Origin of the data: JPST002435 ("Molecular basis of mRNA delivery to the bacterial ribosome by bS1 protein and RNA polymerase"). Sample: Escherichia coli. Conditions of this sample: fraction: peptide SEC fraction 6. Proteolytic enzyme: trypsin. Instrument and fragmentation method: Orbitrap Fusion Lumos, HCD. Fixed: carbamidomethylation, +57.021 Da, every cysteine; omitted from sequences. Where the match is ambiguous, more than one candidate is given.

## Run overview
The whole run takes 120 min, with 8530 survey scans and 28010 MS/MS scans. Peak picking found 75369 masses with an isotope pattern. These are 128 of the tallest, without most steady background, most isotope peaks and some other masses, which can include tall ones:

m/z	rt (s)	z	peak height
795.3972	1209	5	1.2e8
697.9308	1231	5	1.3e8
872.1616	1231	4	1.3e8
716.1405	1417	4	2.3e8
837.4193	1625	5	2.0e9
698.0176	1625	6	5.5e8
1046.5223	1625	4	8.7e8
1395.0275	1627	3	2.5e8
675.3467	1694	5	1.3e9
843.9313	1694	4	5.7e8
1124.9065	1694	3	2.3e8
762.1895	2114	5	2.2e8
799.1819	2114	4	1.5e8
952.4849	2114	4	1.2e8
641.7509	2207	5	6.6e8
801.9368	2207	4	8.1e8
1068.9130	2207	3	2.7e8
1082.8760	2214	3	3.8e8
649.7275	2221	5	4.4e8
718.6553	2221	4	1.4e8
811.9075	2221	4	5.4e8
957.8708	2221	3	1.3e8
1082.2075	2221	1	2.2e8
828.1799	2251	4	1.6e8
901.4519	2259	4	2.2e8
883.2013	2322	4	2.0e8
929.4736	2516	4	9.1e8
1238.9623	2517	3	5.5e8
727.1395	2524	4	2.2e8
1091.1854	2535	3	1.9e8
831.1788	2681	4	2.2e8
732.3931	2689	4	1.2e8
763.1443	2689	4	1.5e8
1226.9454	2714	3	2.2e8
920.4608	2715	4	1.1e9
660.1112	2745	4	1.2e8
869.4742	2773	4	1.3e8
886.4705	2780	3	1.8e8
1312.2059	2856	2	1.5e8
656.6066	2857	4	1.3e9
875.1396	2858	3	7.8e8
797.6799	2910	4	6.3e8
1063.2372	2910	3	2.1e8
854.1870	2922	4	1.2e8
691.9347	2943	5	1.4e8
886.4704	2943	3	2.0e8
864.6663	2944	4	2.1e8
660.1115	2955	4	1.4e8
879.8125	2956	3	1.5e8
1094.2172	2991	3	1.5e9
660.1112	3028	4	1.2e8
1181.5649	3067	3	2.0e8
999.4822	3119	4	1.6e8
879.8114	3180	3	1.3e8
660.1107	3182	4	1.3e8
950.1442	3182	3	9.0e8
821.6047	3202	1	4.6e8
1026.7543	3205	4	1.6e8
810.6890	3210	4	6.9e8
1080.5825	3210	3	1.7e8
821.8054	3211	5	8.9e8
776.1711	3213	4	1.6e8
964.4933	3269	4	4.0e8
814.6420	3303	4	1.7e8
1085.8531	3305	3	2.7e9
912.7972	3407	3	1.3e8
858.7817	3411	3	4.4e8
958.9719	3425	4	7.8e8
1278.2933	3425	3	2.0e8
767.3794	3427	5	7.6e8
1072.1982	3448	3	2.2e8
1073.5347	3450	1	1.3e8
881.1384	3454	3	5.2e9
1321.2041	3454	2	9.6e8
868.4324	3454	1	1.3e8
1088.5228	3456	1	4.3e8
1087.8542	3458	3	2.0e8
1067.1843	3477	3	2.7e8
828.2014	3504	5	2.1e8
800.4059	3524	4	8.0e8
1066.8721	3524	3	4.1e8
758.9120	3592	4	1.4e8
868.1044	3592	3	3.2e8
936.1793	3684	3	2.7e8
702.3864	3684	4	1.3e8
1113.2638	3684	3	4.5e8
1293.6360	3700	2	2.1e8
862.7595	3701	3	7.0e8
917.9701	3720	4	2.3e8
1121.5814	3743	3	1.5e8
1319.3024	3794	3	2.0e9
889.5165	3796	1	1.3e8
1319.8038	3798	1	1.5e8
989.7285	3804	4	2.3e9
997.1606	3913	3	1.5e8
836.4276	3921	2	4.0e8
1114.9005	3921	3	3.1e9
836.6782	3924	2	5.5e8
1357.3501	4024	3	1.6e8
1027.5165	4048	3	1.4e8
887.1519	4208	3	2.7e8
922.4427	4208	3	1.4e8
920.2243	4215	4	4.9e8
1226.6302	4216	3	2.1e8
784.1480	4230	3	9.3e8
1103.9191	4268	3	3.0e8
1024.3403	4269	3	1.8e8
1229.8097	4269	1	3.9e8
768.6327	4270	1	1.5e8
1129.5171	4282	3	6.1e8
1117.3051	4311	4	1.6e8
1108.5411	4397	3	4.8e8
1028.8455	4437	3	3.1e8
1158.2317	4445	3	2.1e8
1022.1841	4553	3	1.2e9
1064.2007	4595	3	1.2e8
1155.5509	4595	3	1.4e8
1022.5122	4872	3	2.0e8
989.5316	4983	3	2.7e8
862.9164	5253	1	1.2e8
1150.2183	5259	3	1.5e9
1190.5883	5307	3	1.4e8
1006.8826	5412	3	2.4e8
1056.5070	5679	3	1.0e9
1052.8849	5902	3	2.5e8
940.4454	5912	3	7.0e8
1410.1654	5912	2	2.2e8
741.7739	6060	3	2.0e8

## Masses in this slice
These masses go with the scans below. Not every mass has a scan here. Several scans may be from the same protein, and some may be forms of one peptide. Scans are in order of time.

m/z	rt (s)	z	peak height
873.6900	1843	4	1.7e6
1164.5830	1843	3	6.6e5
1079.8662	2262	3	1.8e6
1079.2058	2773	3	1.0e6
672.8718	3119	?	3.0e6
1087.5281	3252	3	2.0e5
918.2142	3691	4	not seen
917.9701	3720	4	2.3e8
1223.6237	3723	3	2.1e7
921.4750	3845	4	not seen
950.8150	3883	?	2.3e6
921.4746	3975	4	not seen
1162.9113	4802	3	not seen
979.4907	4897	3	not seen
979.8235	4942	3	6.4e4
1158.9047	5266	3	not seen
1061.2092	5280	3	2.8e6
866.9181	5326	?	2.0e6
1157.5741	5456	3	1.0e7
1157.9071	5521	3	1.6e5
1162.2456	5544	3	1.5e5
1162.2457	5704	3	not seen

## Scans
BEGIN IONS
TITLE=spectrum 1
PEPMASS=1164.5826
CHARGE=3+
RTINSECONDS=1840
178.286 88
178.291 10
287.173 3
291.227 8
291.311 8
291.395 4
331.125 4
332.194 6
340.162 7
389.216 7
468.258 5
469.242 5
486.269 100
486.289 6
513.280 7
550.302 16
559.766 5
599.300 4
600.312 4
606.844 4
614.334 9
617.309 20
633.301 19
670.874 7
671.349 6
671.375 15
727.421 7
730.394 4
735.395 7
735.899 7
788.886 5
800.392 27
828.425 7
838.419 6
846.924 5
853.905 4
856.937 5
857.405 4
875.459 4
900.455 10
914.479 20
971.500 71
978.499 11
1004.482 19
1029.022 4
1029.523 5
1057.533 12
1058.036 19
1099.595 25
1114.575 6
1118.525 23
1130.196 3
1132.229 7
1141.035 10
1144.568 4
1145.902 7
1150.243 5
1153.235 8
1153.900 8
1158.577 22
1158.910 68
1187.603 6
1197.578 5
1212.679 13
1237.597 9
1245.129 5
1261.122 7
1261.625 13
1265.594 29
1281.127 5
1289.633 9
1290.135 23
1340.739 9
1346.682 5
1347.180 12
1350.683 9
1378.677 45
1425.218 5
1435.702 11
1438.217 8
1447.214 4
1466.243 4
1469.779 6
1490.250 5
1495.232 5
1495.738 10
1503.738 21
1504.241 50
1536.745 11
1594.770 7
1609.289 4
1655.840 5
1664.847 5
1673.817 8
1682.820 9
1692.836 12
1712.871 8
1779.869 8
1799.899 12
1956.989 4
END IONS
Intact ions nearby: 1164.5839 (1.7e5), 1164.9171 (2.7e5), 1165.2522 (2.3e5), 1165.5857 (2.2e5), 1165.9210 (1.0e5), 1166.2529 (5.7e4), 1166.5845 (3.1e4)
Labelled peaks: {"331.125": "internal SGGE", "332.194": "y(3)", "340.162": "internal PGGQ", "389.216": "y(4)", "469.242": "y(5)-NH3", "486.269": "y(5)", "513.280": "b(4)", "550.302": "y(11)^2", "559.766": "b(10)^2", "600.312": "b(5)", "606.844": "y(12)^2", "617.309": "y(6)", "633.301": "b(11)^2", "670.874": "y(14)^2", "671.349": "b(6)", "730.394": "y(7)", "735.395": "y(15)^2", "735.899": "y(15)^2 isotope", "800.392": "b(7)", "828.425": "y(17)^2", "846.924": "b(16)^2", "856.937": "y(18)^2", "900.455": "y(19)^2", "914.479": "y(9)", "971.500": "y(10)", "978.499": "y(21)^2", "1004.482": "b(9)", "1029.022": "y(22)^2", "1029.523": "y(22)^2 isotope", "1057.533": "y(23)^2", "1058.036": "y(23)^2 isotope", "1099.595": "y(11)", "1118.525": "b(10)", "1158.577": "p-H2O^3", "1158.910": "p-NH3^3", "1187.603": "y(25)^2", "1212.679": "y(12)", "1237.597": "a(11)", "1261.122": "b(25)^2", "1261.625": "b(25)^2 isotope", "1265.594": "b(11)", "1281.127": "b(26)-NH3^2", "1289.633": "b(26)^2", "1290.135": "b(26)^2 isotope", "1340.739": "y(14)", "1346.682": "y(28)^2", "1347.180": "y(28)^2 isotope", "1350.683": "a(12)", "1378.677": "b(12)", "1435.702": "b(13)", "1438.217": "b(29)^2", "1469.779": "y(15)", "1495.232": "b(30)-NH3^2", "1495.738": "b(30)-NH3^2 isotope", "1503.738": "b(30)^2", "1504.241": "b(30)^2 isotope", "1536.745": "b(14)", "1609.289": "b(33)^2", "1655.840": "y(17)", "1664.847": "a(16)", "1692.836": "b(16)", "1712.871": "y(18)", "1779.869": "b(17)", "1799.899": "y(19)"}
Rank 1: NRELSAEGFNFIGTGVSGGEEGALKGPSIMPGGQK
Conf.: 0.99
Also possible: none close

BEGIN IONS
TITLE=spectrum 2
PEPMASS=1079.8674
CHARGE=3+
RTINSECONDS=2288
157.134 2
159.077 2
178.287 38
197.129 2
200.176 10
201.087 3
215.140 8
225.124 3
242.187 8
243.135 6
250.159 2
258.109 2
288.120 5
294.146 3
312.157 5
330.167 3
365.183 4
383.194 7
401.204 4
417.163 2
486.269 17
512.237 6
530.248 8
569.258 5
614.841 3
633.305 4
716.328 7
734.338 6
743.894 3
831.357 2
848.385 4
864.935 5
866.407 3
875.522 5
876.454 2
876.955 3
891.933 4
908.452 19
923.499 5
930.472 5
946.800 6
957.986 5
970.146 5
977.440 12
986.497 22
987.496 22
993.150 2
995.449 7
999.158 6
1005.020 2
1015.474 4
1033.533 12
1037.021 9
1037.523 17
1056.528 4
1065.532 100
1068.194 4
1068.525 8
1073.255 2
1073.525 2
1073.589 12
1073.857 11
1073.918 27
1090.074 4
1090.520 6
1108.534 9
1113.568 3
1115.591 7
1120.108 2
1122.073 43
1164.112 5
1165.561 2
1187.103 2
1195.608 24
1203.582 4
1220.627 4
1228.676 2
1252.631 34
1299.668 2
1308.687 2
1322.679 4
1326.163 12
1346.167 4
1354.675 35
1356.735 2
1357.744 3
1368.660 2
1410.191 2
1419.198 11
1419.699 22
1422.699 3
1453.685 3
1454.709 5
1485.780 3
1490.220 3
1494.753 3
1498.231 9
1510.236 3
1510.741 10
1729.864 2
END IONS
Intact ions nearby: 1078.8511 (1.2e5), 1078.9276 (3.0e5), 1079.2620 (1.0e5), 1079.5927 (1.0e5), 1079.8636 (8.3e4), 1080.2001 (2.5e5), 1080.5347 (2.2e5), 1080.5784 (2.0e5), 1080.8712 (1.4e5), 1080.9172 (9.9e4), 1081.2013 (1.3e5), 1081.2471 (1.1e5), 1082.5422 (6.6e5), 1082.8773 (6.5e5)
Labelled peaks: {"159.077": "internal SA", "201.087": "internal AE", "215.140": "a(2)", "225.124": "b(2)-H2O", "242.187": "internal LK", "243.135": "b(2)", "258.109": "internal AEG", "288.120": "internal SAE", "312.157": "b(3)-H2O", "330.167": "b(3)", "365.183": "y(7)-NH3^2", "383.194": "b(4)-H2O", "401.204": "b(4)", "486.269": "y(5)", "512.237": "b(5)-H2O", "530.248": "b(5)", "569.258": "b(6)-H2O", "614.841": "y(12)^2", "633.305": "y(6)", "716.328": "b(7)-H2O", "734.338": "b(7)", "831.357": "b(8)-NH3", "848.385": "b(8)", "864.935": "y(18)^2", "876.454": "y(19)-CH4SO^2", "876.955": "y(19)-CH4SO^2 isotope", "908.452": "y(19)^2", "923.499": "y(10)-CH4SO", "930.472": "y(9)", "957.986": "y(20)^2", "970.146": "y(30)^3", "977.440": "b(9)-H2O", "986.497": "y(21)^2", "987.496": "y(10)", "995.449": "b(9)", "999.158": "y(31)^3", "1005.020": "y(22)-CH4SO^2", "1033.533": "y(23)-CH4SO^2", "1037.021": "y(22)^2", "1037.523": "y(22)^2 isotope", "1056.528": "y(23)-H2O^2", "1065.532": "y(23)^2", "1073.857": "p-H2O^3", "1090.074": "y(24)-CH4SO^2", "1090.520": "b(10)-H2O", "1108.534": "b(10)", "1113.568": "y(24)-NH3^2", "1115.591": "y(11)", "1122.073": "y(24)^2", "1165.561": "b(11)", "1187.103": "y(25)-NH3^2", "1195.608": "y(25)^2", "1220.627": "y(26)-CH4SO^2", "1228.676": "y(12)", "1252.631": "y(26)^2", "1322.679": "y(28)-CH4SO^2", "1326.163": "y(27)^2", "1346.167": "y(28)-NH3^2", "1354.675": "y(28)^2", "1356.735": "y(14)", "1357.744": "y(14) isotope", "1410.191": "y(29)-H2O^2", "1419.198": "y(29)^2", "1419.699": "y(29)^2 isotope", "1422.699": "b(14)", "1454.709": "y(30)^2", "1485.780": "y(15)", "1498.231": "y(31)^2"}
Rank 1: ELSAEGFNFIGTGVSGGEEGALKGPSIM[Oxidation]PGGQK
Conf.: 0.99
Also possible: none close

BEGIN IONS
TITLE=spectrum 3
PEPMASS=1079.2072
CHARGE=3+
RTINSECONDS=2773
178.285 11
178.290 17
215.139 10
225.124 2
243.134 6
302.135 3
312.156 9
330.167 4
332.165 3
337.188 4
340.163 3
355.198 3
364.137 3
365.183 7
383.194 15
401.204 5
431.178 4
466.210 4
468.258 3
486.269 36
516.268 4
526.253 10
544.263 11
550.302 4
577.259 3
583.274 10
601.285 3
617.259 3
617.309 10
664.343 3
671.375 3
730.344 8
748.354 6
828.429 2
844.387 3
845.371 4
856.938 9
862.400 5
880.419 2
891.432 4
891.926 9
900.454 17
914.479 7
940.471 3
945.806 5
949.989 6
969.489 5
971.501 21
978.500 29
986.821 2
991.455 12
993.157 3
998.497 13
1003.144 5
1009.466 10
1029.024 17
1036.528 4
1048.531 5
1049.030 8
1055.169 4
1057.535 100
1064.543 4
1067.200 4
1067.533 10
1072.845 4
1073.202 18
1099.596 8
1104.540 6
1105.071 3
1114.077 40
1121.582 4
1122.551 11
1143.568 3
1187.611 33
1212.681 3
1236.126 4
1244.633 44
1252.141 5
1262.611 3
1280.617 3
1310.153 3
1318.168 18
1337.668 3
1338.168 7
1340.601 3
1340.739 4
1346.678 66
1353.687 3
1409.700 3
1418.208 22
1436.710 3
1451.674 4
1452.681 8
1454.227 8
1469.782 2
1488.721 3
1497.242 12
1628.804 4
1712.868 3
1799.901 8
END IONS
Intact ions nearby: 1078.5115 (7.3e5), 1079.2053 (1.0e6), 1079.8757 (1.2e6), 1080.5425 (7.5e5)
Compared with scan 2, this peptide measures about 1.98 Da lighter. Shared peaks include scan 2's b(2), b(3), b(4) and y(5). Moved by the same mass, divided by the ion's charge: scan 2's y(29)^2 to 1418.208, y(31)^2 to 1497.242, y(31)^3 to 998.497.
Labelled peaks: {"215.139": "a(2)", "225.124": "b(2)-H2O", "243.134": "b(2)", "302.135": "internal SAE[Methyl]", "312.156": "b(3)-H2O", "330.167": "b(3)", "332.165": "internal SIM", "340.163": "internal PGGQ", "355.198": "internal GPSI", "383.194": "b(4)-H2O", "401.204": "b(4)", "466.210": "internal GFNF", "486.269": "y(5)", "516.268": "a(5)", "526.253": "b(5)-H2O", "544.263": "b(5)", "550.302": "y(11)^2", "583.274": "b(6)-H2O", "601.285": "b(6)", "617.309": "y(6)", "730.344": "b(7)-H2O", "748.354": "b(7)", "828.429": "y(17)^2", "844.387": "b(8)-H2O", "845.371": "b(8)-NH3", "856.938": "y(18)^2", "862.400": "b(8)", "900.454": "y(19)^2", "914.479": "y(9)", "949.989": "y(20)^2", "969.489": "y(21)-H2O^2", "971.501": "y(10)", "978.500": "y(21)^2", "991.455": "b(9)-H2O", "998.497": "y(31)^3", "1009.466": "b(9)", "1029.024": "y(22)^2", "1048.531": "y(23)-H2O^2", "1049.030": "y(23)-NH3^2", "1057.535": "y(23)^2", "1073.202": "p-H2O^3", "1099.596": "y(11)", "1104.540": "b(10)-H2O", "1105.071": "y(24)-H2O^2", "1114.077": "y(24)^2", "1122.551": "b(10)", "1187.611": "y(25)^2", "1212.681": "y(12)", "1236.126": "y(26)-NH3^2", "1244.633": "y(26)^2", "1262.611": "b(12)-H2O", "1280.617": "b(12)", "1310.153": "b(27)^2", "1318.168": "y(27)^2", "1337.668": "y(28)-H2O^2", "1338.168": "y(28)-NH3^2", "1340.739": "y(14)", "1346.678": "y(28)^2", "1409.700": "y(29)-NH3^2", "1418.208": "y(29)^2", "1436.710": "b(14)", "1469.782": "y(15)", "1488.721": "y(31)-NH3^2", "1497.242": "y(31)^2", "1712.868": "y(18)", "1799.901": "y(19)"}
Rank 1: ELSAE[Methyl]GFNFIGTGVSGGEEGALKGPSIMPGGQK
Conf.: 0.90
Also possible: none close

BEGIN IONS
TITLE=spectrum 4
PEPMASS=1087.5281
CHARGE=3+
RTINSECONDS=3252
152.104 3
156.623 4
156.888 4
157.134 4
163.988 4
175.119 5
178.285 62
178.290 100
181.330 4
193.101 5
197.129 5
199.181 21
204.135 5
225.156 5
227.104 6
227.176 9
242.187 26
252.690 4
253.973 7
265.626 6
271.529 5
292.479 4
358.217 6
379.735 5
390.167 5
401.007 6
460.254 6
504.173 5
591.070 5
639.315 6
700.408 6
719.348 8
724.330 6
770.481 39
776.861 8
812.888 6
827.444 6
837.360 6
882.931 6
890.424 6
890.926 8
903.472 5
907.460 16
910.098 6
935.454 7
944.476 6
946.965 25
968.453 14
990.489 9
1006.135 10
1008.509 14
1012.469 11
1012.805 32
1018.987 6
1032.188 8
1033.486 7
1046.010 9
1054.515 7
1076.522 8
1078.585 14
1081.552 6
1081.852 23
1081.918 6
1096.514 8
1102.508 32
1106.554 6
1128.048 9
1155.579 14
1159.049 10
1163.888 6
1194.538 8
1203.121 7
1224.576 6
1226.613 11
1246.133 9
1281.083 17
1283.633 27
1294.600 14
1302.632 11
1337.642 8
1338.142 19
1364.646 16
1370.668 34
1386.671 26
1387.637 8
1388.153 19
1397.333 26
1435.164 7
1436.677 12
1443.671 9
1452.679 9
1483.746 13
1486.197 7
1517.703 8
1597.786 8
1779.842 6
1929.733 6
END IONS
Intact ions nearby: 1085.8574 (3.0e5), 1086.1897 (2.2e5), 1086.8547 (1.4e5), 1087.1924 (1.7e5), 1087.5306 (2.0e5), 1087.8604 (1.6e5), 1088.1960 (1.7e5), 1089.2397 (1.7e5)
Labelled peaks: {"199.181": "a(2)", "204.135": "y(2)", "227.176": "b(2)", "358.217": "b(3)", "700.408": "b(6)", "770.481": "y(7)", "944.476": "b(8)", "968.453": "y(27)^3", "1081.852": "p-NH3^3", "1102.508": "y(21)^2", "1159.049": "y(22)^2", "1281.083": "y(24)^2", "1388.153": "y(26)^2", "1443.671": "y(27)-NH3^2", "1517.703": "y(28)^2"}
Rank 1: IIMQTLDELGYDVADAEDNGPDDPKIIDGK
Conf.: 0.90
Also possible: none close

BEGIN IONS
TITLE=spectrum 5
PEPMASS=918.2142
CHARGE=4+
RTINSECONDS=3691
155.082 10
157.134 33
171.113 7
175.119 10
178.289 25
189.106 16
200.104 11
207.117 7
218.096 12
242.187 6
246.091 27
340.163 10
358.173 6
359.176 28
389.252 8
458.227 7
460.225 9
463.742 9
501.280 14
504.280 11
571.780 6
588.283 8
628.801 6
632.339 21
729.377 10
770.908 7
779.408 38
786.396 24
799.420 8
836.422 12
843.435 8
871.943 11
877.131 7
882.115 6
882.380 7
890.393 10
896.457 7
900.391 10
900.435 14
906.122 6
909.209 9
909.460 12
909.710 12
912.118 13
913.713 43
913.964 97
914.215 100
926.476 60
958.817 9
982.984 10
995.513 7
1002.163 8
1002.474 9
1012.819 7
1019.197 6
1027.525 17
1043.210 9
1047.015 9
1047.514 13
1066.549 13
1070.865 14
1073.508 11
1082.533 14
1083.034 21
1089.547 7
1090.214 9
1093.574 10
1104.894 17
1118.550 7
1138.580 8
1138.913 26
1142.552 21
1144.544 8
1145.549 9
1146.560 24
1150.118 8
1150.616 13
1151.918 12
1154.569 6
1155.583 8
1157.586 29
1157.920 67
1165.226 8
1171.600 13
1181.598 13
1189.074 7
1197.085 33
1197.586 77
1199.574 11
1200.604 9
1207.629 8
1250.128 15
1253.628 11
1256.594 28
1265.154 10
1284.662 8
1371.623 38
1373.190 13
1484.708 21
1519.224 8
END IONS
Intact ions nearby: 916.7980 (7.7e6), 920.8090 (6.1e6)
Labelled peaks: {"175.119": "y(1)", "200.104": "b(3)", "340.163": "b(5)-H2O", "358.173": "b(5)", "389.252": "y(3)", "458.227": "internal QDTI", "463.742": "y(7)^2", "504.280": "y(4)", "571.780": "y(9)^2", "628.801": "y(11)^2", "632.339": "y(5)", "779.408": "y(6)", "843.435": "b(26)^3", "913.713": "p-H2O^4", "913.964": "p-NH3^4", "914.215": "p-NH3^4 isotope", "926.476": "y(7)", "1019.197": "y(27)^3", "1027.525": "y(8)", "1066.549": "y(29)^3", "1093.574": "b(22)^2", "1104.894": "y(30)^3", "1138.580": "y(31)^3", "1138.913": "y(31)^3 isotope", "1142.552": "y(9)", "1150.118": "b(23)^2", "1150.616": "b(23)^2 isotope", "1154.569": "b(13)-NH3", "1157.586": "y(32)^3", "1157.920": "y(32)^3 isotope", "1171.600": "b(13)", "1199.574": "y(10)", "1207.629": "b(24)^2", "1250.128": "y(22)^2", "1256.594": "y(11)", "1371.623": "y(12)", "1484.708": "y(13)"}
Rank 1: AGAGTDAAIDSLKPYLDKGDIIIDGGN[Deamidated]TFFQDTIR
Conf.: 0.98
Also possible: none close

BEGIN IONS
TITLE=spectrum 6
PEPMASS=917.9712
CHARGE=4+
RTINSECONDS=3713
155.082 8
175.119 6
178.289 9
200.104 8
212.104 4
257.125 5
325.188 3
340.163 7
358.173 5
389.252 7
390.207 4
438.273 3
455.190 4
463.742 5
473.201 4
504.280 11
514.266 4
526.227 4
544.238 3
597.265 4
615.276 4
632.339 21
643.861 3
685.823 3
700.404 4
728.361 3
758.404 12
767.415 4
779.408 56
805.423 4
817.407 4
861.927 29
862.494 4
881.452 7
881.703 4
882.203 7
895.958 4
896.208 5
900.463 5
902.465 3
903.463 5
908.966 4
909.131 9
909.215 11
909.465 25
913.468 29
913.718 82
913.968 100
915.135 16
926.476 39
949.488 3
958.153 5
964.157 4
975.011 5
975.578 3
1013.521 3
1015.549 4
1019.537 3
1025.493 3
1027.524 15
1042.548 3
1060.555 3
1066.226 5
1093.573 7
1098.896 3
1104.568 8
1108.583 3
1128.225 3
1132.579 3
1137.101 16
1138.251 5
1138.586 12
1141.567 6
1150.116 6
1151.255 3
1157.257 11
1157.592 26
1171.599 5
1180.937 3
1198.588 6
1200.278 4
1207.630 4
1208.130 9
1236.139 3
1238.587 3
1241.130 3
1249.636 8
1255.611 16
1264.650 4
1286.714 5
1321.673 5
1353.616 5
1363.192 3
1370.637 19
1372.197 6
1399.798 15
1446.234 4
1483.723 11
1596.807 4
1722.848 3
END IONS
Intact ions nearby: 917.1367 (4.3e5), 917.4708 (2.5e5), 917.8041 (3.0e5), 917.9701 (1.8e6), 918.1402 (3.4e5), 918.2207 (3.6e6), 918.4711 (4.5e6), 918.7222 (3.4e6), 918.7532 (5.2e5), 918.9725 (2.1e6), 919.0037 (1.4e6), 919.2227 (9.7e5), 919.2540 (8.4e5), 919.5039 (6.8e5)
Relative to scan 5, this peptide measures about 0.97 Da lighter. Shared peaks include scan 5's y(1), y(3), y(4), y(5), y(6), y(7), y(7)^2 and y(8). Moved by the same mass: scan 5's y(9) to 1141.567, y(10) to 1198.588, y(11) to 1255.611, y(12) to 1370.637, y(13) to 1483.723.
Labelled peaks: {"175.119": "y(1)", "200.104": "b(3)", "257.125": "b(4)", "340.163": "b(5)-H2O", "358.173": "b(5)", "389.252": "y(3)", "390.207": "y(6)^2", "455.190": "b(6)-H2O", "463.742": "y(7)^2", "473.201": "b(6)", "504.280": "y(4)", "514.266": "y(8)^2", "526.227": "b(7)-H2O", "544.238": "b(7)", "597.265": "b(8)-H2O", "615.276": "b(8)", "632.339": "y(5)", "685.823": "y(12)^2", "728.361": "b(9)", "779.408": "y(6)", "805.423": "b(24)^3", "881.452": "b(27)^3", "913.468": "p-H2O^4", "913.718": "p-NH3^4", "913.968": "b(19)-H2O^2", "915.135": "b(28)^3", "926.476": "y(7)", "964.157": "b(29)^3", "1025.493": "b(12)-H2O", "1027.524": "y(8)", "1042.548": "y(28)^3", "1066.226": "y(29)^3", "1093.573": "b(22)^2", "1104.568": "y(30)^3", "1138.251": "y(31)^3", "1138.586": "y(31)^3 isotope", "1141.567": "y(9)", "1150.116": "b(23)^2", "1157.257": "y(32)^3", "1157.592": "y(32)^3 isotope", "1171.599": "b(13)", "1180.937": "y(33)^3", "1198.588": "y(10)", "1207.630": "b(24)^2", "1208.130": "b(24)^2 isotope", "1236.139": "b(25)^2", "1238.587": "y(11)-NH3", "1241.130": "y(22)-NH3^2", "1249.636": "y(22)^2", "1255.611": "y(11)", "1264.650": "b(26)^2", "1321.673": "b(27)^2", "1353.616": "y(12)-NH3", "1363.192": "b(28)-H2O^2", "1370.637": "y(12)", "1372.197": "b(28)^2", "1483.723": "y(13)", "1596.807": "y(14)"}
Rank 1: AGAGTDAAIDSLKPYLDKGDIIIDGGNTFFQDTIR
Conf.: 0.99
Also possible: none close

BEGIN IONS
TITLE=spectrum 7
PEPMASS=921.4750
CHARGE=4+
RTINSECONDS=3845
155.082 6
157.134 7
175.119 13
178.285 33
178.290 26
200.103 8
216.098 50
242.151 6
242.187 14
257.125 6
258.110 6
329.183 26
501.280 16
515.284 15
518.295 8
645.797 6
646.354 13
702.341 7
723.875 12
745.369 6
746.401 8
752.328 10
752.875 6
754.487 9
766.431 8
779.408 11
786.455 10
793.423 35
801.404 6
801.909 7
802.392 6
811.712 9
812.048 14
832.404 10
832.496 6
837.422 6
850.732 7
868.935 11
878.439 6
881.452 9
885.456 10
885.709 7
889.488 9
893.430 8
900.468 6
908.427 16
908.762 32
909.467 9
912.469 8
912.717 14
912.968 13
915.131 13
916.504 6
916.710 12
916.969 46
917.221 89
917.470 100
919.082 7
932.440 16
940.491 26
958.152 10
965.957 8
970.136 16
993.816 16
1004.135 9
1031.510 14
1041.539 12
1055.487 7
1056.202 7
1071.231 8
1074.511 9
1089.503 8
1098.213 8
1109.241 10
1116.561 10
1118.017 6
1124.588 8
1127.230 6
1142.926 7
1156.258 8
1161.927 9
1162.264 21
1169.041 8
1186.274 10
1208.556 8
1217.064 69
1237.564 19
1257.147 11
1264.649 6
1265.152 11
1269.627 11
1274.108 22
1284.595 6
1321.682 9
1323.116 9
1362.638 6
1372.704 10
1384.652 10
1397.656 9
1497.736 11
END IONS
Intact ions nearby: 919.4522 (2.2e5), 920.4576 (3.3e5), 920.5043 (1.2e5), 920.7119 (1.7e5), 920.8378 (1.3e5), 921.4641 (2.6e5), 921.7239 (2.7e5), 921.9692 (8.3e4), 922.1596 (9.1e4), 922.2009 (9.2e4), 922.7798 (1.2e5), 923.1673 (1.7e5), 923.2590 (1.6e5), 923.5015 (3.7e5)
Labelled peaks: no assignments
Rank 1: unknown

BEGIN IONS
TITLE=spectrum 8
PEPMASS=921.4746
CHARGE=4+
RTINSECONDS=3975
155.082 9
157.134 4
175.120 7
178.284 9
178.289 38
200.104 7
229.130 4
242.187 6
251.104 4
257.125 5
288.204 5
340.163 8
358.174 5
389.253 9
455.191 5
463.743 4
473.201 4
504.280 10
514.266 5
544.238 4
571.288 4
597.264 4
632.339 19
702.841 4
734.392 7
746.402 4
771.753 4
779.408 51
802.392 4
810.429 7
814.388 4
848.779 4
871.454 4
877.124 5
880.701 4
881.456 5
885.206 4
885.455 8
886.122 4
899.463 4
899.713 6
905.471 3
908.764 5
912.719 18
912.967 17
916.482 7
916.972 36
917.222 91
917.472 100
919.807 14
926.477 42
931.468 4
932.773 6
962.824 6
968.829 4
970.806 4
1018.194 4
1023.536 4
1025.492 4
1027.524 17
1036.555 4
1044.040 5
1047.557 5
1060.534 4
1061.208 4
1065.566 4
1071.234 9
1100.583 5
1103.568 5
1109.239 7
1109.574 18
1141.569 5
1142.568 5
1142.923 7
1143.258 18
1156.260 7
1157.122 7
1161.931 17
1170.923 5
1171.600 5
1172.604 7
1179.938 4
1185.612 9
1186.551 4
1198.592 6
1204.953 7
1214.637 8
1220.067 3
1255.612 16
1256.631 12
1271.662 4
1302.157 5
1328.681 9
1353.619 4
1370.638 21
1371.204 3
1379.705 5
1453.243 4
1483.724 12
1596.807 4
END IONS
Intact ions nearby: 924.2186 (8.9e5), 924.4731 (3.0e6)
Labelled peaks: {"175.120": "y(1)", "200.104": "b(3)", "229.130": "a(4)", "242.187": "internal LK", "257.125": "b(4)", "288.204": "y(2)", "340.163": "b(5)-H2O", "358.174": "b(5)", "389.253": "y(3)", "455.191": "b(6)-H2O", "463.743": "y(7)^2", "473.201": "b(6)", "504.280": "y(4)", "514.266": "y(8)^2", "544.238": "b(7)", "571.288": "y(9)^2", "597.264": "b(8)-H2O", "632.339": "y(5)", "771.753": "b(23)^3", "779.408": "y(6)", "886.122": "b(27)^3", "912.967": "y(16)^2", "916.972": "p-H2O^4", "917.222": "p-NH3^4", "917.472": "p-NH3^4 isotope", "919.807": "b(28)^3", "926.477": "y(7)", "968.829": "b(29)^3", "1023.536": "y(27)^3", "1025.492": "b(12)-H2O", "1027.524": "y(8)", "1044.040": "b(21)^2", "1060.534": "b(31)^3", "1100.583": "b(22)^2", "1109.239": "y(30)^3", "1109.574": "y(30)^3 isotope", "1141.569": "y(9)", "1142.568": "y(9) isotope", "1142.923": "y(31)^3", "1143.258": "y(31)^3 isotope", "1157.122": "b(23)^2", "1161.931": "y(32)^3", "1171.600": "b(13)", "1172.604": "b(13) isotope", "1185.612": "y(33)^3", "1198.592": "y(10)", "1214.637": "b(24)^2", "1255.612": "y(11)", "1271.662": "b(26)^2", "1328.681": "b(27)^2", "1353.619": "y(12)-NH3", "1370.638": "y(12)", "1483.724": "y(13)", "1596.807": "y(14)"}
Rank 1: AGAGTDAAIDSLKPYLD[Methyl]KGDIIIDGGNTFFQDTIR
Conf.: 0.40
Also possible: AGAGTDAAIDSLKPYLDKGD[Methyl]IIIDGGNTFFQDTIR, 0.25; AGAGTDAAIDSLKPYLDK[Methyl]GDIIIDGGNTFFQDTIR, 0.20
Same sequence; the site is what is uncertain.

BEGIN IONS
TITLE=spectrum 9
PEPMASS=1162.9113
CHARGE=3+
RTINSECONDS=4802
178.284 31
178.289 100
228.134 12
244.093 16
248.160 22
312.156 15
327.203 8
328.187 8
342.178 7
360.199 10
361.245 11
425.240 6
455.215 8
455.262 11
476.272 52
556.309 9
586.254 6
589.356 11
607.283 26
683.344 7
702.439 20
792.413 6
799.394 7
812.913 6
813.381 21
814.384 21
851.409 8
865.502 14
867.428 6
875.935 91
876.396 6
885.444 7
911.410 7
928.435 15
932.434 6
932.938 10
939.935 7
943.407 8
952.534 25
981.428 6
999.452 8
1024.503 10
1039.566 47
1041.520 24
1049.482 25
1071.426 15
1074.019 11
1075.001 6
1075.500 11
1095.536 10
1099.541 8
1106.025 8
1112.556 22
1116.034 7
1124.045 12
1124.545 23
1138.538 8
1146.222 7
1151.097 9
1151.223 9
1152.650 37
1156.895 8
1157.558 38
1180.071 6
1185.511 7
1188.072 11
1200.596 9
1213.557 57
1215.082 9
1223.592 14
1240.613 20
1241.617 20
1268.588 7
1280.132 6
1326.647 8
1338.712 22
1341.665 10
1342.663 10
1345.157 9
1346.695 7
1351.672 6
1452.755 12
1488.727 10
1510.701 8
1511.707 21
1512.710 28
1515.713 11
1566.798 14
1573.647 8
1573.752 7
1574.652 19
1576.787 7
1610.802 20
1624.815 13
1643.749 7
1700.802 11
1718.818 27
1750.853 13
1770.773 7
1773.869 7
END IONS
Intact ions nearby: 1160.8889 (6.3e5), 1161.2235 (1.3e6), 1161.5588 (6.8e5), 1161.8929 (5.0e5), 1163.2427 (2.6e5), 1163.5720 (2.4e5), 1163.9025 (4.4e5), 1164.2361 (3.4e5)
Labelled peaks: {"228.134": "b(3)", "244.093": "internal NE", "248.160": "y(2)", "342.178": "b(4)", "361.245": "y(3)", "455.262": "b(5)", "476.272": "y(4)", "556.309": "b(6)", "589.356": "y(5)", "702.439": "y(6)", "799.394": "b(8)", "865.502": "y(7)", "875.935": "y(15)-H2O^2", "911.410": "b(9)-NH3", "928.435": "b(9)", "952.534": "y(8)", "1024.503": "b(10)-NH3", "1039.566": "y(9)", "1041.520": "b(10)", "1095.536": "b(11)-NH3", "1112.556": "b(11)", "1124.045": "y(19)^2", "1124.545": "y(19)^2 isotope", "1152.650": "y(10)", "1156.895": "p-H2O^3", "1188.072": "y(20)^2", "1215.082": "y(21)-NH3^2", "1223.592": "y(21)^2", "1240.613": "b(12)", "1241.617": "b(12) isotope", "1280.132": "y(22)^2", "1338.712": "y(12)", "1341.665": "b(13)", "1342.663": "b(13) isotope", "1452.755": "y(13)", "1488.727": "b(14)", "1566.798": "y(14)", "1700.802": "b(16)-H2O", "1718.818": "b(16)", "1750.853": "y(15)-H2O"}
Rank 1: GGLNLTNEELAQTFTEW[Oxidation]NNGELSSYLIDITK
Conf.: 0.90
Also possible: none close

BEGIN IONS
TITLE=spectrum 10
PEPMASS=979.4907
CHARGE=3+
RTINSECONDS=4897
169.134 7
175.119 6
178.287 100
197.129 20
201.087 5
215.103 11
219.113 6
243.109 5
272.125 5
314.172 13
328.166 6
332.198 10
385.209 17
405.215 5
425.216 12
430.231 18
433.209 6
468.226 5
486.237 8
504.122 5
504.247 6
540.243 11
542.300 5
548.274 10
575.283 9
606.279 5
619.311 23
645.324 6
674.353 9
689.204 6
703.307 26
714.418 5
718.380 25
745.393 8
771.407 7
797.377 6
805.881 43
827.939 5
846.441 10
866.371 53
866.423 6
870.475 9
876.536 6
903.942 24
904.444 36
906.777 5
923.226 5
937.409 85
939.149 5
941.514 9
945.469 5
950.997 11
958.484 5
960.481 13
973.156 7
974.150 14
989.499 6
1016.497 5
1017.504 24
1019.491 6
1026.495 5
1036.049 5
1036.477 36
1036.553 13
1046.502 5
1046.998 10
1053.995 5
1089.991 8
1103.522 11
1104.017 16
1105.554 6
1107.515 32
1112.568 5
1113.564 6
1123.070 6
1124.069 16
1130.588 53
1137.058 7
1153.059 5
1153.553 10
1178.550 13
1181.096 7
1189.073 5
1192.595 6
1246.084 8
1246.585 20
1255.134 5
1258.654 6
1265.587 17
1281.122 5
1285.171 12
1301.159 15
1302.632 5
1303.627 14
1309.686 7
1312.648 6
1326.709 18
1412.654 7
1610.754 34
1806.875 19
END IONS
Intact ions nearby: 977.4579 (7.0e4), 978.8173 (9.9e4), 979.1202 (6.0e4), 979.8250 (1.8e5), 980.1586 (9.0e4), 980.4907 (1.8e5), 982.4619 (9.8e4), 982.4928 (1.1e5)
Labelled peaks: {"169.134": "internal PV-CO", "175.119": "y(1)", "197.129": "internal PV", "215.103": "b(2)", "243.109": "internal QN", "314.172": "b(3)", "385.209": "b(4)", "405.215": "internal VAYA", "425.216": "y(3)", "433.209": "internal PTFS", "504.247": "internal PTFSA", "540.243": "y(4)", "542.300": "internal PVPTF", "548.274": "b(5)", "575.283": "internal PTFSAA", "619.311": "b(6)", "703.307": "y(5)", "718.380": "b(7)", "805.881": "y(14)^2", "846.441": "b(8)", "866.371": "y(6)", "903.942": "y(16)^2", "904.444": "y(16)^2 isotope", "937.409": "y(7)", "960.481": "b(9)", "1017.504": "b(10)", "1036.477": "y(8)", "1107.515": "y(9)", "1112.568": "b(11)-H2O", "1113.564": "b(11)-NH3", "1130.588": "b(11)", "1178.550": "y(10)", "1265.587": "y(11)", "1303.627": "y(24)-NH3^2", "1309.686": "b(13)-NH3", "1326.709": "b(13)", "1412.654": "y(12)", "1610.754": "y(14)", "1806.875": "y(16)"}
Rank 1: DVVAYAVQNGIPVPTFSAAVAYYDSYR
Conf.: 0.99
Also possible: none close

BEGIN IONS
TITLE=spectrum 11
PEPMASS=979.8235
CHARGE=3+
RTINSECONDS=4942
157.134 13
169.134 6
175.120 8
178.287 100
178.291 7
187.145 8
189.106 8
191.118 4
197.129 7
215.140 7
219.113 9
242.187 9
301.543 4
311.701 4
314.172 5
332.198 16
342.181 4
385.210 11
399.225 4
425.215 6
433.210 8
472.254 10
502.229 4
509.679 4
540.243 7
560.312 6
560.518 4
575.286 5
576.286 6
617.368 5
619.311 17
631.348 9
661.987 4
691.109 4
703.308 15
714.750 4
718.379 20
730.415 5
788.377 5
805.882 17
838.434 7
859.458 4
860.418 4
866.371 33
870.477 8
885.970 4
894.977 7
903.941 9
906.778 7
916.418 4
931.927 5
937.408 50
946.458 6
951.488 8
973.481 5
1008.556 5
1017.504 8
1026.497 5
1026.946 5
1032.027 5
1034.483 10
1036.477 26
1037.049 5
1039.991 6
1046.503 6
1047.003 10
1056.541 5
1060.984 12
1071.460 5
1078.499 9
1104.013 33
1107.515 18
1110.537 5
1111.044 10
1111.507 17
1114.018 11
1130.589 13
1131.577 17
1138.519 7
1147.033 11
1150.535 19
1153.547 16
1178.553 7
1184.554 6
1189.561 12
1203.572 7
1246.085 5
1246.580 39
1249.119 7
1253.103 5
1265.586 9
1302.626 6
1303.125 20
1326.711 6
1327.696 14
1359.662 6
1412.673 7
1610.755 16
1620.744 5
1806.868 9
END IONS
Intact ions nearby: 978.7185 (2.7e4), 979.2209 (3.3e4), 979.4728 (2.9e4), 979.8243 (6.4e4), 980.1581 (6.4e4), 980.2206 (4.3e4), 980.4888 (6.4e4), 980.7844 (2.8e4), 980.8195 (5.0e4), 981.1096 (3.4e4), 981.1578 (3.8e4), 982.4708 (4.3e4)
Labelled peaks: {"175.120": "y(1)", "314.172": "b(3)", "342.181": "internal VQN", "385.210": "b(4)", "425.215": "y(3)", "433.210": "internal PTFS", "540.243": "y(4)", "575.286": "internal PTFSAA", "576.286": "internal PTFSAA isotope", "619.311": "b(6)", "703.308": "y(5)", "718.379": "b(7)", "805.882": "y(14)^2", "866.371": "y(6)", "903.941": "y(16)^2", "937.408": "y(7)", "951.488": "y(17)-H2O^2", "973.481": "p-H2O^3", "1017.504": "b(10)", "1036.477": "y(8)", "1107.515": "y(9)", "1130.589": "b(11)", "1178.553": "y(10)", "1265.586": "y(11)", "1326.711": "b(13)", "1610.755": "y(14)", "1806.868": "y(16)"}
Rank 1: DVVAYAVQNGIPVPTFSAAVAYYDSYR selected as M+1
Conf.: 0.50
Also possible: DVVAYAVQN[Deamidated]GIPVPTFSAAVAYYDSYR, 0.30
A deamidated peptide is hard to tell from a heavier isotope of the unmodified one.

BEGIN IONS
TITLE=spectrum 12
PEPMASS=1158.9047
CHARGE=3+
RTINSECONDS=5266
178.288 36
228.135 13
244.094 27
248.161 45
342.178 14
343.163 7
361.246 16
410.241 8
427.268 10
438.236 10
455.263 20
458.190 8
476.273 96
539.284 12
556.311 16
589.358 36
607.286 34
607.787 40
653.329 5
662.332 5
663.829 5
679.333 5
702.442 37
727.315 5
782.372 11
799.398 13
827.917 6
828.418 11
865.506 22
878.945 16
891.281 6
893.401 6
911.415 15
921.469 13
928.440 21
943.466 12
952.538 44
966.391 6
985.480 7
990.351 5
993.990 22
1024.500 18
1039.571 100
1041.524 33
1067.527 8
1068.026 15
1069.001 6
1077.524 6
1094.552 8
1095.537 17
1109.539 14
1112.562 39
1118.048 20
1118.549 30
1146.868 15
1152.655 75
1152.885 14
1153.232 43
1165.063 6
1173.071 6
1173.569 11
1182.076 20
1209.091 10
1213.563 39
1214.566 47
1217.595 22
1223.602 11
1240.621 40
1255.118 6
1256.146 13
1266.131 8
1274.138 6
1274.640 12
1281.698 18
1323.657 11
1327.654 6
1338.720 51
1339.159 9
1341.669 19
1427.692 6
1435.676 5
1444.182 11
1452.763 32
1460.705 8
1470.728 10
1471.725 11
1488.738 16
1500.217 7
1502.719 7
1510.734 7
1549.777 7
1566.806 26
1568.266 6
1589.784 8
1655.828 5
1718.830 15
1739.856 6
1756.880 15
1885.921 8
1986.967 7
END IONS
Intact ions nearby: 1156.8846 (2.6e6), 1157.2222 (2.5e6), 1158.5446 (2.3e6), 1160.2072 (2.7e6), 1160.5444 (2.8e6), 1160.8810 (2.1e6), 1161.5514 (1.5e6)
Relative to scan 9, the neutral mass is about 12.02 Da lighter. Shared peaks include that scan's y(6), y(7), y(8), y(9), y(10), y(12), y(13) and y(14). Moved by the same mass, divided by the ion's charge: scan 9's y(19)^2 to 1118.048, y(20)^2 to 1182.076, y(21)^2 to 1217.595, y(22)^2 to 1274.138.
Labelled peaks: {"228.135": "b(3)", "244.094": "internal NE", "248.161": "y(2)", "342.178": "b(4)", "361.246": "y(3)", "427.268": "a(5)", "438.236": "b(5)-NH3", "455.263": "b(5)", "476.273": "y(4)", "539.284": "b(6)-NH3", "556.311": "b(6)", "589.358": "y(5)", "653.329": "b(7)-NH3", "702.442": "y(6)", "782.372": "b(8)-NH3", "799.398": "b(8)", "865.506": "y(7)", "878.945": "y(15)^2", "911.415": "b(9)-NH3", "928.440": "b(9)", "943.466": "y(16)^2", "952.538": "y(8)", "985.480": "y(17)-NH3^2", "993.990": "y(17)^2", "1024.500": "b(10)-NH3", "1039.571": "y(9)", "1041.524": "b(10)", "1067.527": "y(18)^2", "1068.026": "y(18)^2 isotope", "1094.552": "b(11)-H2O", "1095.537": "b(11)-NH3", "1109.539": "y(19)-NH3^2", "1112.562": "b(11)", "1118.048": "y(19)^2", "1118.549": "y(19)^2 isotope", "1152.655": "y(10)", "1153.232": "p-NH3^3", "1173.071": "y(20)-H2O^2", "1173.569": "y(20)-NH3^2", "1182.076": "y(20)^2", "1209.091": "y(21)-NH3^2", "1217.595": "y(21)^2", "1223.602": "b(12)-NH3", "1240.621": "b(12)", "1274.138": "y(22)^2", "1274.640": "y(22)^2 isotope", "1281.698": "y(11)", "1323.657": "b(13)-H2O", "1338.720": "y(12)", "1341.669": "b(13)", "1452.763": "y(13)", "1470.728": "b(14)-H2O", "1471.725": "b(14)-H2O isotope", "1488.738": "b(14)", "1510.734": "y(26)^2", "1549.777": "y(14)-NH3", "1566.806": "y(14)", "1589.784": "b(15)", "1718.830": "b(16)", "1739.856": "y(15)-NH3", "1756.880": "y(15)", "1885.921": "y(16)", "1986.967": "y(17)"}
Rank 1: GGLNLTNEELAQTFTEW[Trp->Kynurenin]NNGELSSYLIDITK
Conf.: 0.90
Also possible: none close

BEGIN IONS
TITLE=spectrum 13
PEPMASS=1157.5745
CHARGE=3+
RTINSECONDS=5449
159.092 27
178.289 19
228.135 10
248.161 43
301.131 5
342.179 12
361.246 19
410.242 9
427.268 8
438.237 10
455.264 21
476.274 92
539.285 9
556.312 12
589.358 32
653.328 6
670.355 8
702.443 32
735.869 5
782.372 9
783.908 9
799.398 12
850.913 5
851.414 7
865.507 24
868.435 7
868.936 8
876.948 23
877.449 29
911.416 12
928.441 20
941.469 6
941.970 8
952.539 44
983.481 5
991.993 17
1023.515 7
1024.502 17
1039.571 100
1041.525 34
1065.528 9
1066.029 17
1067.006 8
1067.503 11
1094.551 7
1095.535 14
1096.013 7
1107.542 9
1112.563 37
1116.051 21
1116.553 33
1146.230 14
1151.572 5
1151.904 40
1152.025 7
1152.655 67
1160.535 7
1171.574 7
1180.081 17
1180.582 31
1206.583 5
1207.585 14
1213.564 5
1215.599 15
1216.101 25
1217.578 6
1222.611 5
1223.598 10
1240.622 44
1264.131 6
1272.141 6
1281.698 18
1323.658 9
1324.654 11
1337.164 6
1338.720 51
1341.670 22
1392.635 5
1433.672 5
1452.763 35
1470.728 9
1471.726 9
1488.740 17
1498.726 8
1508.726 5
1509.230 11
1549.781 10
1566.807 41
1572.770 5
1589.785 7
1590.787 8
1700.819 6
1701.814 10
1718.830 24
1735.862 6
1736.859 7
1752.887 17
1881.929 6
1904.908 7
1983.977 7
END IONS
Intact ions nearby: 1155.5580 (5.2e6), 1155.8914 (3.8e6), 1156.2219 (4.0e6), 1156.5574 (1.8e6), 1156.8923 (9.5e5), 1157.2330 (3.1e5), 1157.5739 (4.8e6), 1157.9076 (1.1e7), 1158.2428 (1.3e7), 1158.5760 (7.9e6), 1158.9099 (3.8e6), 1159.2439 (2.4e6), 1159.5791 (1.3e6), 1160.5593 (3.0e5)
Relative to scan 12, the neutral mass is about 3.99 Da lighter. Shared peaks include scan 12's y(7), y(8), y(9), y(10), y(11), y(12), y(13) and y(14). Moved by the same mass, divided by the ion's charge: that scan's y(15) to 1752.887, y(15)^2 to 876.948, y(16) to 1881.929, y(16)^2 to 941.469, y(17)^2 to 991.993.
Labelled peaks: {"159.092": "imm(W)", "228.135": "b(3)", "248.161": "y(2)", "301.131": "internal WN", "342.179": "b(4)", "361.246": "y(3)", "427.268": "a(5)", "438.237": "b(5)-NH3", "455.264": "b(5)", "476.274": "y(4)", "539.285": "b(6)-NH3", "556.312": "b(6)", "589.358": "y(5)", "653.328": "b(7)-NH3", "670.355": "b(7)", "702.443": "y(6)", "782.372": "b(8)-NH3", "783.908": "y(14)^2", "799.398": "b(8)", "865.507": "y(7)", "868.435": "y(15)-NH3^2", "868.936": "y(15)-NH3^2 isotope", "876.948": "y(15)^2", "877.449": "y(15)^2 isotope", "911.416": "b(9)-NH3", "928.441": "b(9)", "941.469": "y(16)^2", "941.970": "y(16)^2 isotope", "952.539": "y(8)", "983.481": "y(17)-NH3^2", "991.993": "y(17)^2", "1023.515": "b(10)-H2O", "1024.502": "b(10)-NH3", "1039.571": "y(9)", "1041.525": "b(10)", "1065.528": "y(18)^2", "1066.029": "y(18)^2 isotope", "1094.551": "b(11)-H2O", "1095.535": "b(11)-NH3", "1107.542": "y(19)-NH3^2", "1112.563": "b(11)", "1116.051": "y(19)^2", "1116.553": "y(19)^2 isotope", "1151.572": "p-H2O^3", "1151.904": "p-NH3^3", "1152.655": "y(10)", "1171.574": "y(20)-NH3^2", "1180.081": "y(20)^2", "1180.582": "y(20)^2 isotope", "1215.599": "y(21)^2", "1216.101": "y(21)^2 isotope", "1222.611": "b(12)-H2O", "1223.598": "b(12)-NH3", "1240.622": "b(12)", "1272.141": "y(22)^2", "1281.698": "y(11)", "1323.658": "b(13)-H2O", "1324.654": "b(13)-NH3", "1338.720": "y(12)", "1341.670": "b(13)", "1452.763": "y(13)", "1470.728": "b(14)-H2O", "1471.726": "b(14)-H2O isotope", "1488.740": "b(14)", "1508.726": "y(26)^2", "1509.230": "y(26)^2 isotope", "1549.781": "y(14)-NH3", "1566.807": "y(14)", "1572.770": "b(15)-NH3", "1589.785": "b(15)", "1590.787": "b(15) isotope", "1700.819": "b(16)-H2O", "1701.814": "b(16)-NH3", "1718.830": "b(16)", "1735.862": "y(15)-NH3", "1736.859": "y(15)-NH3 isotope", "1752.887": "y(15)", "1881.929": "y(16)", "1904.908": "b(17)"}
Rank 1: GGLNLTNEELAQTFTEWNNGELSSYLIDITK
Conf.: 0.99
Also possible: none close

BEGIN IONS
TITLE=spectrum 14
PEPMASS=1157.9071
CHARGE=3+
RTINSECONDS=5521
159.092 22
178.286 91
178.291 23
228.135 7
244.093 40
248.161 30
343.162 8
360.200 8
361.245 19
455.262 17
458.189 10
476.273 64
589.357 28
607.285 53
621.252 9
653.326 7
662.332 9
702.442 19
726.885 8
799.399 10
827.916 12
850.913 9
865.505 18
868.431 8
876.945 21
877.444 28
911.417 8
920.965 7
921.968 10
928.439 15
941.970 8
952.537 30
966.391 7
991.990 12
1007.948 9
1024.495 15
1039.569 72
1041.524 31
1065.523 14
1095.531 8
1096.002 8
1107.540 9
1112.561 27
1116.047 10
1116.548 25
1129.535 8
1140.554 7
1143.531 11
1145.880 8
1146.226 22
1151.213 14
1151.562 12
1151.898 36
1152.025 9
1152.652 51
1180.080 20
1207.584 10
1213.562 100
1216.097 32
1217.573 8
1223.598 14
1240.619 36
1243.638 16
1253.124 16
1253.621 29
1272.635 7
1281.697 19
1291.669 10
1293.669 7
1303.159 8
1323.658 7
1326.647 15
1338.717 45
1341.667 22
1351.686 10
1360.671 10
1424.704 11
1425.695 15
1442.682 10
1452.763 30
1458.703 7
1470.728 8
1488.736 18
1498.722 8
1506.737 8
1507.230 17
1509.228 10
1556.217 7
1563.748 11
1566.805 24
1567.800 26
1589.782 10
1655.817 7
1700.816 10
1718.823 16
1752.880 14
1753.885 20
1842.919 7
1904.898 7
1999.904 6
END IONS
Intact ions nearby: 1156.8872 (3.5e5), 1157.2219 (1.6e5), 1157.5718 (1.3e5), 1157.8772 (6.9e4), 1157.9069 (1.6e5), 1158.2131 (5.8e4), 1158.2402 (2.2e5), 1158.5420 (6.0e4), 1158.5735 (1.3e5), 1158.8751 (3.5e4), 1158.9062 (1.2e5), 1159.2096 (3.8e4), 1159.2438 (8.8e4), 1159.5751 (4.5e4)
Labelled peaks: {"159.092": "imm(W)", "228.135": "b(3)", "244.093": "internal NE", "248.161": "y(2)", "361.245": "y(3)", "455.262": "b(5)", "476.273": "y(4)", "589.357": "y(5)", "653.326": "b(7)-NH3", "702.442": "y(6)", "726.885": "y(13)^2", "799.399": "b(8)", "865.505": "y(7)", "868.431": "y(15)-NH3^2", "876.945": "y(15)^2", "877.444": "y(15)^2 isotope", "911.417": "b(9)-NH3", "928.439": "b(9)", "952.537": "y(8)", "991.990": "y(17)^2", "1024.495": "b(10)-NH3", "1039.569": "y(9)", "1041.524": "b(10)", "1065.523": "y(18)^2", "1095.531": "b(11)-NH3", "1107.540": "y(19)-NH3^2", "1112.561": "b(11)", "1116.047": "y(19)^2", "1116.548": "y(19)^2 isotope", "1151.562": "p-H2O^3", "1151.898": "p-NH3^3", "1152.652": "y(10)", "1180.080": "y(20)^2", "1223.598": "b(12)-NH3", "1240.619": "b(12)", "1281.697": "y(11)", "1323.658": "b(13)-H2O", "1338.717": "y(12)", "1341.667": "b(13)", "1452.763": "y(13)", "1470.728": "b(14)-H2O", "1488.736": "b(14)", "1566.805": "y(14)", "1567.800": "y(14) isotope", "1589.782": "b(15)", "1700.816": "b(16)-H2O", "1718.823": "b(16)", "1752.880": "y(15)", "1753.885": "y(15) isotope", "1904.898": "b(17)"}
Rank 1: GGLNLTNEELAQTFTEWNNGELSSYLIDITK selected as M+1
Conf.: 0.90
Also possible: none close

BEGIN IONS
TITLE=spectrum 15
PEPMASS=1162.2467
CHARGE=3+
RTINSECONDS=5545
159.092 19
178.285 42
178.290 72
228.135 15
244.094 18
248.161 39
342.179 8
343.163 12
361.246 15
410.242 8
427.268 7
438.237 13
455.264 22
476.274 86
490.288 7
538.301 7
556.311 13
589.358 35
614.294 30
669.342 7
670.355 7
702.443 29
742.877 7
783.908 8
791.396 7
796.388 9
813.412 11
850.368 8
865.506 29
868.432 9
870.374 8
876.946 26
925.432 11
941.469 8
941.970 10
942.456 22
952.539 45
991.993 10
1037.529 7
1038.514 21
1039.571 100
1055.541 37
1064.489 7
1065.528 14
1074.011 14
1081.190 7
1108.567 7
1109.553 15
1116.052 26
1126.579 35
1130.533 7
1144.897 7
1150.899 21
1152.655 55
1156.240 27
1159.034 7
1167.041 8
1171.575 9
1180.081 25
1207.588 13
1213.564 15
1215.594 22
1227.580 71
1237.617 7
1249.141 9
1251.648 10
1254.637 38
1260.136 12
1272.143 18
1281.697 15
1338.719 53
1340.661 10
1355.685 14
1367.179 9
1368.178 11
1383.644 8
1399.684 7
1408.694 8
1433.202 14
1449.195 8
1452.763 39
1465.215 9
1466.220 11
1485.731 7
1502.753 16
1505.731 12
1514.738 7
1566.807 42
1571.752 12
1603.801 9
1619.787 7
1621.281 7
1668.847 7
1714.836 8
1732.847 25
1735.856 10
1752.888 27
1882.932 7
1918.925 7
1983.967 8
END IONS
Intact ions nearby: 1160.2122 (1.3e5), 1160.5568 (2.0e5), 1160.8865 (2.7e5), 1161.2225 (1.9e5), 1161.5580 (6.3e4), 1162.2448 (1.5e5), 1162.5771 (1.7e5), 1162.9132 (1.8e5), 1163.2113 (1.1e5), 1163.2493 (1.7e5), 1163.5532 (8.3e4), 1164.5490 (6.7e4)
Compared with scan 13, this peptide measures about 14.02 Da heavier. The peaks in common include scan 13's y(15)^2, y(16)^2, y(17)^2, y(18)^2, y(19)^2, y(20)^2, y(21)^2 and y(22)^2. Shifted by that mass: that scan's b(8) to 813.412, b(9) to 942.456, b(10) to 1055.541, b(11) to 1126.579, b(12) to 1254.637.
Labelled peaks: {"159.092": "imm(W)", "228.135": "b(3)", "248.161": "y(2)", "342.179": "b(4)", "361.246": "y(3)", "427.268": "a(5)", "438.237": "b(5)-NH3", "455.264": "b(5)", "476.274": "y(4)", "538.301": "b(6)-H2O", "556.311": "b(6)", "589.358": "y(5)", "670.355": "b(7)", "702.443": "y(6)", "783.908": "y(14)^2", "796.388": "b(8)-NH3", "813.412": "b(8)", "865.506": "y(7)", "868.432": "y(15)-NH3^2", "876.946": "y(15)^2", "925.432": "b(9)-NH3", "941.469": "y(16)^2", "941.970": "y(16)^2 isotope", "942.456": "b(9)", "952.539": "y(8)", "991.993": "y(17)^2", "1037.529": "b(10)-H2O", "1038.514": "b(10)-NH3", "1039.571": "y(9)", "1055.541": "b(10)", "1065.528": "y(18)^2", "1108.567": "b(11)-H2O", "1109.553": "b(11)-NH3", "1116.052": "y(19)^2", "1126.579": "b(11)", "1152.655": "y(10)", "1156.240": "p-H2O^3", "1171.575": "y(20)-NH3^2", "1180.081": "y(20)^2", "1215.594": "y(21)^2", "1237.617": "b(12)-NH3", "1254.637": "b(12)", "1272.143": "y(22)^2", "1281.697": "y(11)", "1338.719": "y(12)", "1355.685": "b(13)", "1399.684": "y(24)-NH3^2", "1452.763": "y(13)", "1465.215": "y(25)^2", "1485.731": "b(14)-NH3", "1502.753": "b(14)", "1566.807": "y(14)", "1603.801": "b(15)", "1714.836": "b(16)-H2O", "1732.847": "b(16)", "1735.856": "y(15)-NH3", "1752.888": "y(15)", "1918.925": "b(17)"}
Rank 1: GGLNLTNE[Methyl]ELAQTFTEWNNGELSSYLIDITK
Conf.: 0.90
Also possible: none close

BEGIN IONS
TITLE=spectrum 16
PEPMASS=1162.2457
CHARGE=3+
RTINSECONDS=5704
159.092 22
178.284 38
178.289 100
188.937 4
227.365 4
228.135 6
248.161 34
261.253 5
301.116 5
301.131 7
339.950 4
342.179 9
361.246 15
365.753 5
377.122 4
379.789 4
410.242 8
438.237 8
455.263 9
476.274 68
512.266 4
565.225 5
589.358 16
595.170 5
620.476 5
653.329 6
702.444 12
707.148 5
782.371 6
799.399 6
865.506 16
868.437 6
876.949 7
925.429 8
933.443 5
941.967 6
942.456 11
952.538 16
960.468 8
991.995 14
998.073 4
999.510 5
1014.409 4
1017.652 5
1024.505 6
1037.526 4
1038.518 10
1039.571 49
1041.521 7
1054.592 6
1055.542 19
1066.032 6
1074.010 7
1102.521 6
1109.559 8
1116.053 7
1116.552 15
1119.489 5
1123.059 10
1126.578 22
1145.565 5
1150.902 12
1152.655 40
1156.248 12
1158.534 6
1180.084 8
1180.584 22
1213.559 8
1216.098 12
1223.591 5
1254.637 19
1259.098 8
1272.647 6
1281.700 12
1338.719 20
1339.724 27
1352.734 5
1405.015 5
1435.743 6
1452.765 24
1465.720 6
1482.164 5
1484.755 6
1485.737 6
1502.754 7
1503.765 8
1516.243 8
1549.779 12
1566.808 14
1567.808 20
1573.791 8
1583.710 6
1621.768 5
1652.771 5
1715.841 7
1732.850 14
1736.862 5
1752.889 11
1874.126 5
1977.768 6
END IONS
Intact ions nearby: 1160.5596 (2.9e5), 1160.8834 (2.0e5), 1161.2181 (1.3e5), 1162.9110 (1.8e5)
Same precursor as scan 15, but 3 min later. A modification may sit on another residue here, which would move the fragments between the two sites. The peaks in common include that scan's y(12), y(13), y(14), y(15), y(15)^2, y(17)^2, y(19)^2 and y(20)^2.
Labelled peaks: {"159.092": "imm(W)", "228.135": "b(3)", "248.161": "y(2)", "301.116": "internal NGE", "301.131": "internal WN", "342.179": "b(4)", "361.246": "y(3)", "438.237": "b(5)-NH3", "455.263": "b(5)", "476.274": "y(4)", "589.358": "y(5)", "653.329": "b(7)-NH3", "702.444": "y(6)", "782.371": "b(8)-NH3", "799.399": "b(8)", "865.506": "y(7)", "868.437": "y(15)-NH3^2", "876.949": "y(15)^2", "925.429": "b(9)-NH3", "942.456": "b(9)", "952.538": "y(8)", "991.995": "y(17)^2", "1037.526": "b(10)-H2O", "1038.518": "b(10)-NH3", "1039.571": "y(9)", "1055.542": "b(10)", "1109.559": "b(11)-NH3", "1116.053": "y(19)^2", "1116.552": "y(19)^2 isotope", "1126.578": "b(11)", "1152.655": "y(10)", "1156.248": "p-H2O^3", "1180.084": "y(20)^2", "1254.637": "b(12)", "1281.700": "y(11)", "1338.719": "y(12)", "1339.724": "y(12) isotope", "1435.743": "y(13)-NH3", "1452.765": "y(13)", "1484.755": "b(14)-H2O", "1485.737": "b(14)-NH3", "1502.754": "b(14)", "1503.765": "b(14) isotope", "1549.779": "y(14)-NH3", "1566.808": "y(14)", "1567.808": "y(14) isotope", "1732.850": "b(16)", "1752.889": "y(15)"}
Rank 1: GGLNLTNEE[Methyl]LAQTFTEWNNGELSSYLIDITK
Conf.: 0.90
Also possible: none close

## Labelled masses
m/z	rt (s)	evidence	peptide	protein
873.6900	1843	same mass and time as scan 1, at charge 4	NRELSAEGFNFIGTGVSGGEEGALKGPSIMPGGQK	gnd
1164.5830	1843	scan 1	NRELSAEGFNFIGTGVSGGEEGALKGPSIMPGGQK	gnd
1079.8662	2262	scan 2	ELSAEGFNFIGTGVSGGEEGALKGPSIM[Oxidation]PGGQK	gnd
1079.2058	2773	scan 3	ELSAE[Methyl]GFNFIGTGVSGGEEGALKGPSIMPGGQK	gnd
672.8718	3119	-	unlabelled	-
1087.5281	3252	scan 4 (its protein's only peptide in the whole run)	IIMQTLDELGYDVADAEDNGPDDPKIIDGK	dcm (rests on one peptide)
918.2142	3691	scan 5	AGAGTDAAIDSLKPYLDKGDIIIDGGN[Deamidated]TFFQDTIR	gnd
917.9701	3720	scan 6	AGAGTDAAIDSLKPYLDKGDIIIDGGNTFFQDTIR	gnd
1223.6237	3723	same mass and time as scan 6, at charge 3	AGAGTDAAIDSLKPYLDKGDIIIDGGNTFFQDTIR	gnd
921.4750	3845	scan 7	unlabelled	-
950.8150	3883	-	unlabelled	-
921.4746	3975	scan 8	AGAGTDAAIDSLKPYLD[Methyl]KGDIIIDGGNTFFQDTIR (site uncertain)	gnd
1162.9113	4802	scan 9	GGLNLTNEELAQTFTEW[Oxidation]NNGELSSYLIDITK	gnd
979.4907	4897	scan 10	DVVAYAVQNGIPVPTFSAAVAYYDSYR	gnd
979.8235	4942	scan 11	DVVAYAVQNGIPVPTFSAAVAYYDSYR selected as M+1 (uncertain)	gnd, if the peptide is right
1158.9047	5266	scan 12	GGLNLTNEELAQTFTEW[Trp->Kynurenin]NNGELSSYLIDITK	gnd
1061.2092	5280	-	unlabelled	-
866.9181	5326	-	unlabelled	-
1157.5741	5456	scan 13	GGLNLTNEELAQTFTEWNNGELSSYLIDITK	gnd
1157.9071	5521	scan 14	GGLNLTNEELAQTFTEWNNGELSSYLIDITK selected as M+1	gnd
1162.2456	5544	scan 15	GGLNLTNE[Methyl]ELAQTFTEWNNGELSSYLIDITK	gnd
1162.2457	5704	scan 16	GGLNLTNEE[Methyl]LAQTFTEWNNGELSSYLIDITK	gnd

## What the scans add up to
- Scans 1, 2, 3, 5, 6, 8, 9, 10, 12, 13, 14, 15 and 16: 5 peptides of 6-phosphogluconate dehydrogenase, decarboxylating (gnd, P00350). These scans cover residues 76-110, 112-146, 206-236 and 406-432 of its 468 residues. Scan 11 may belong here too.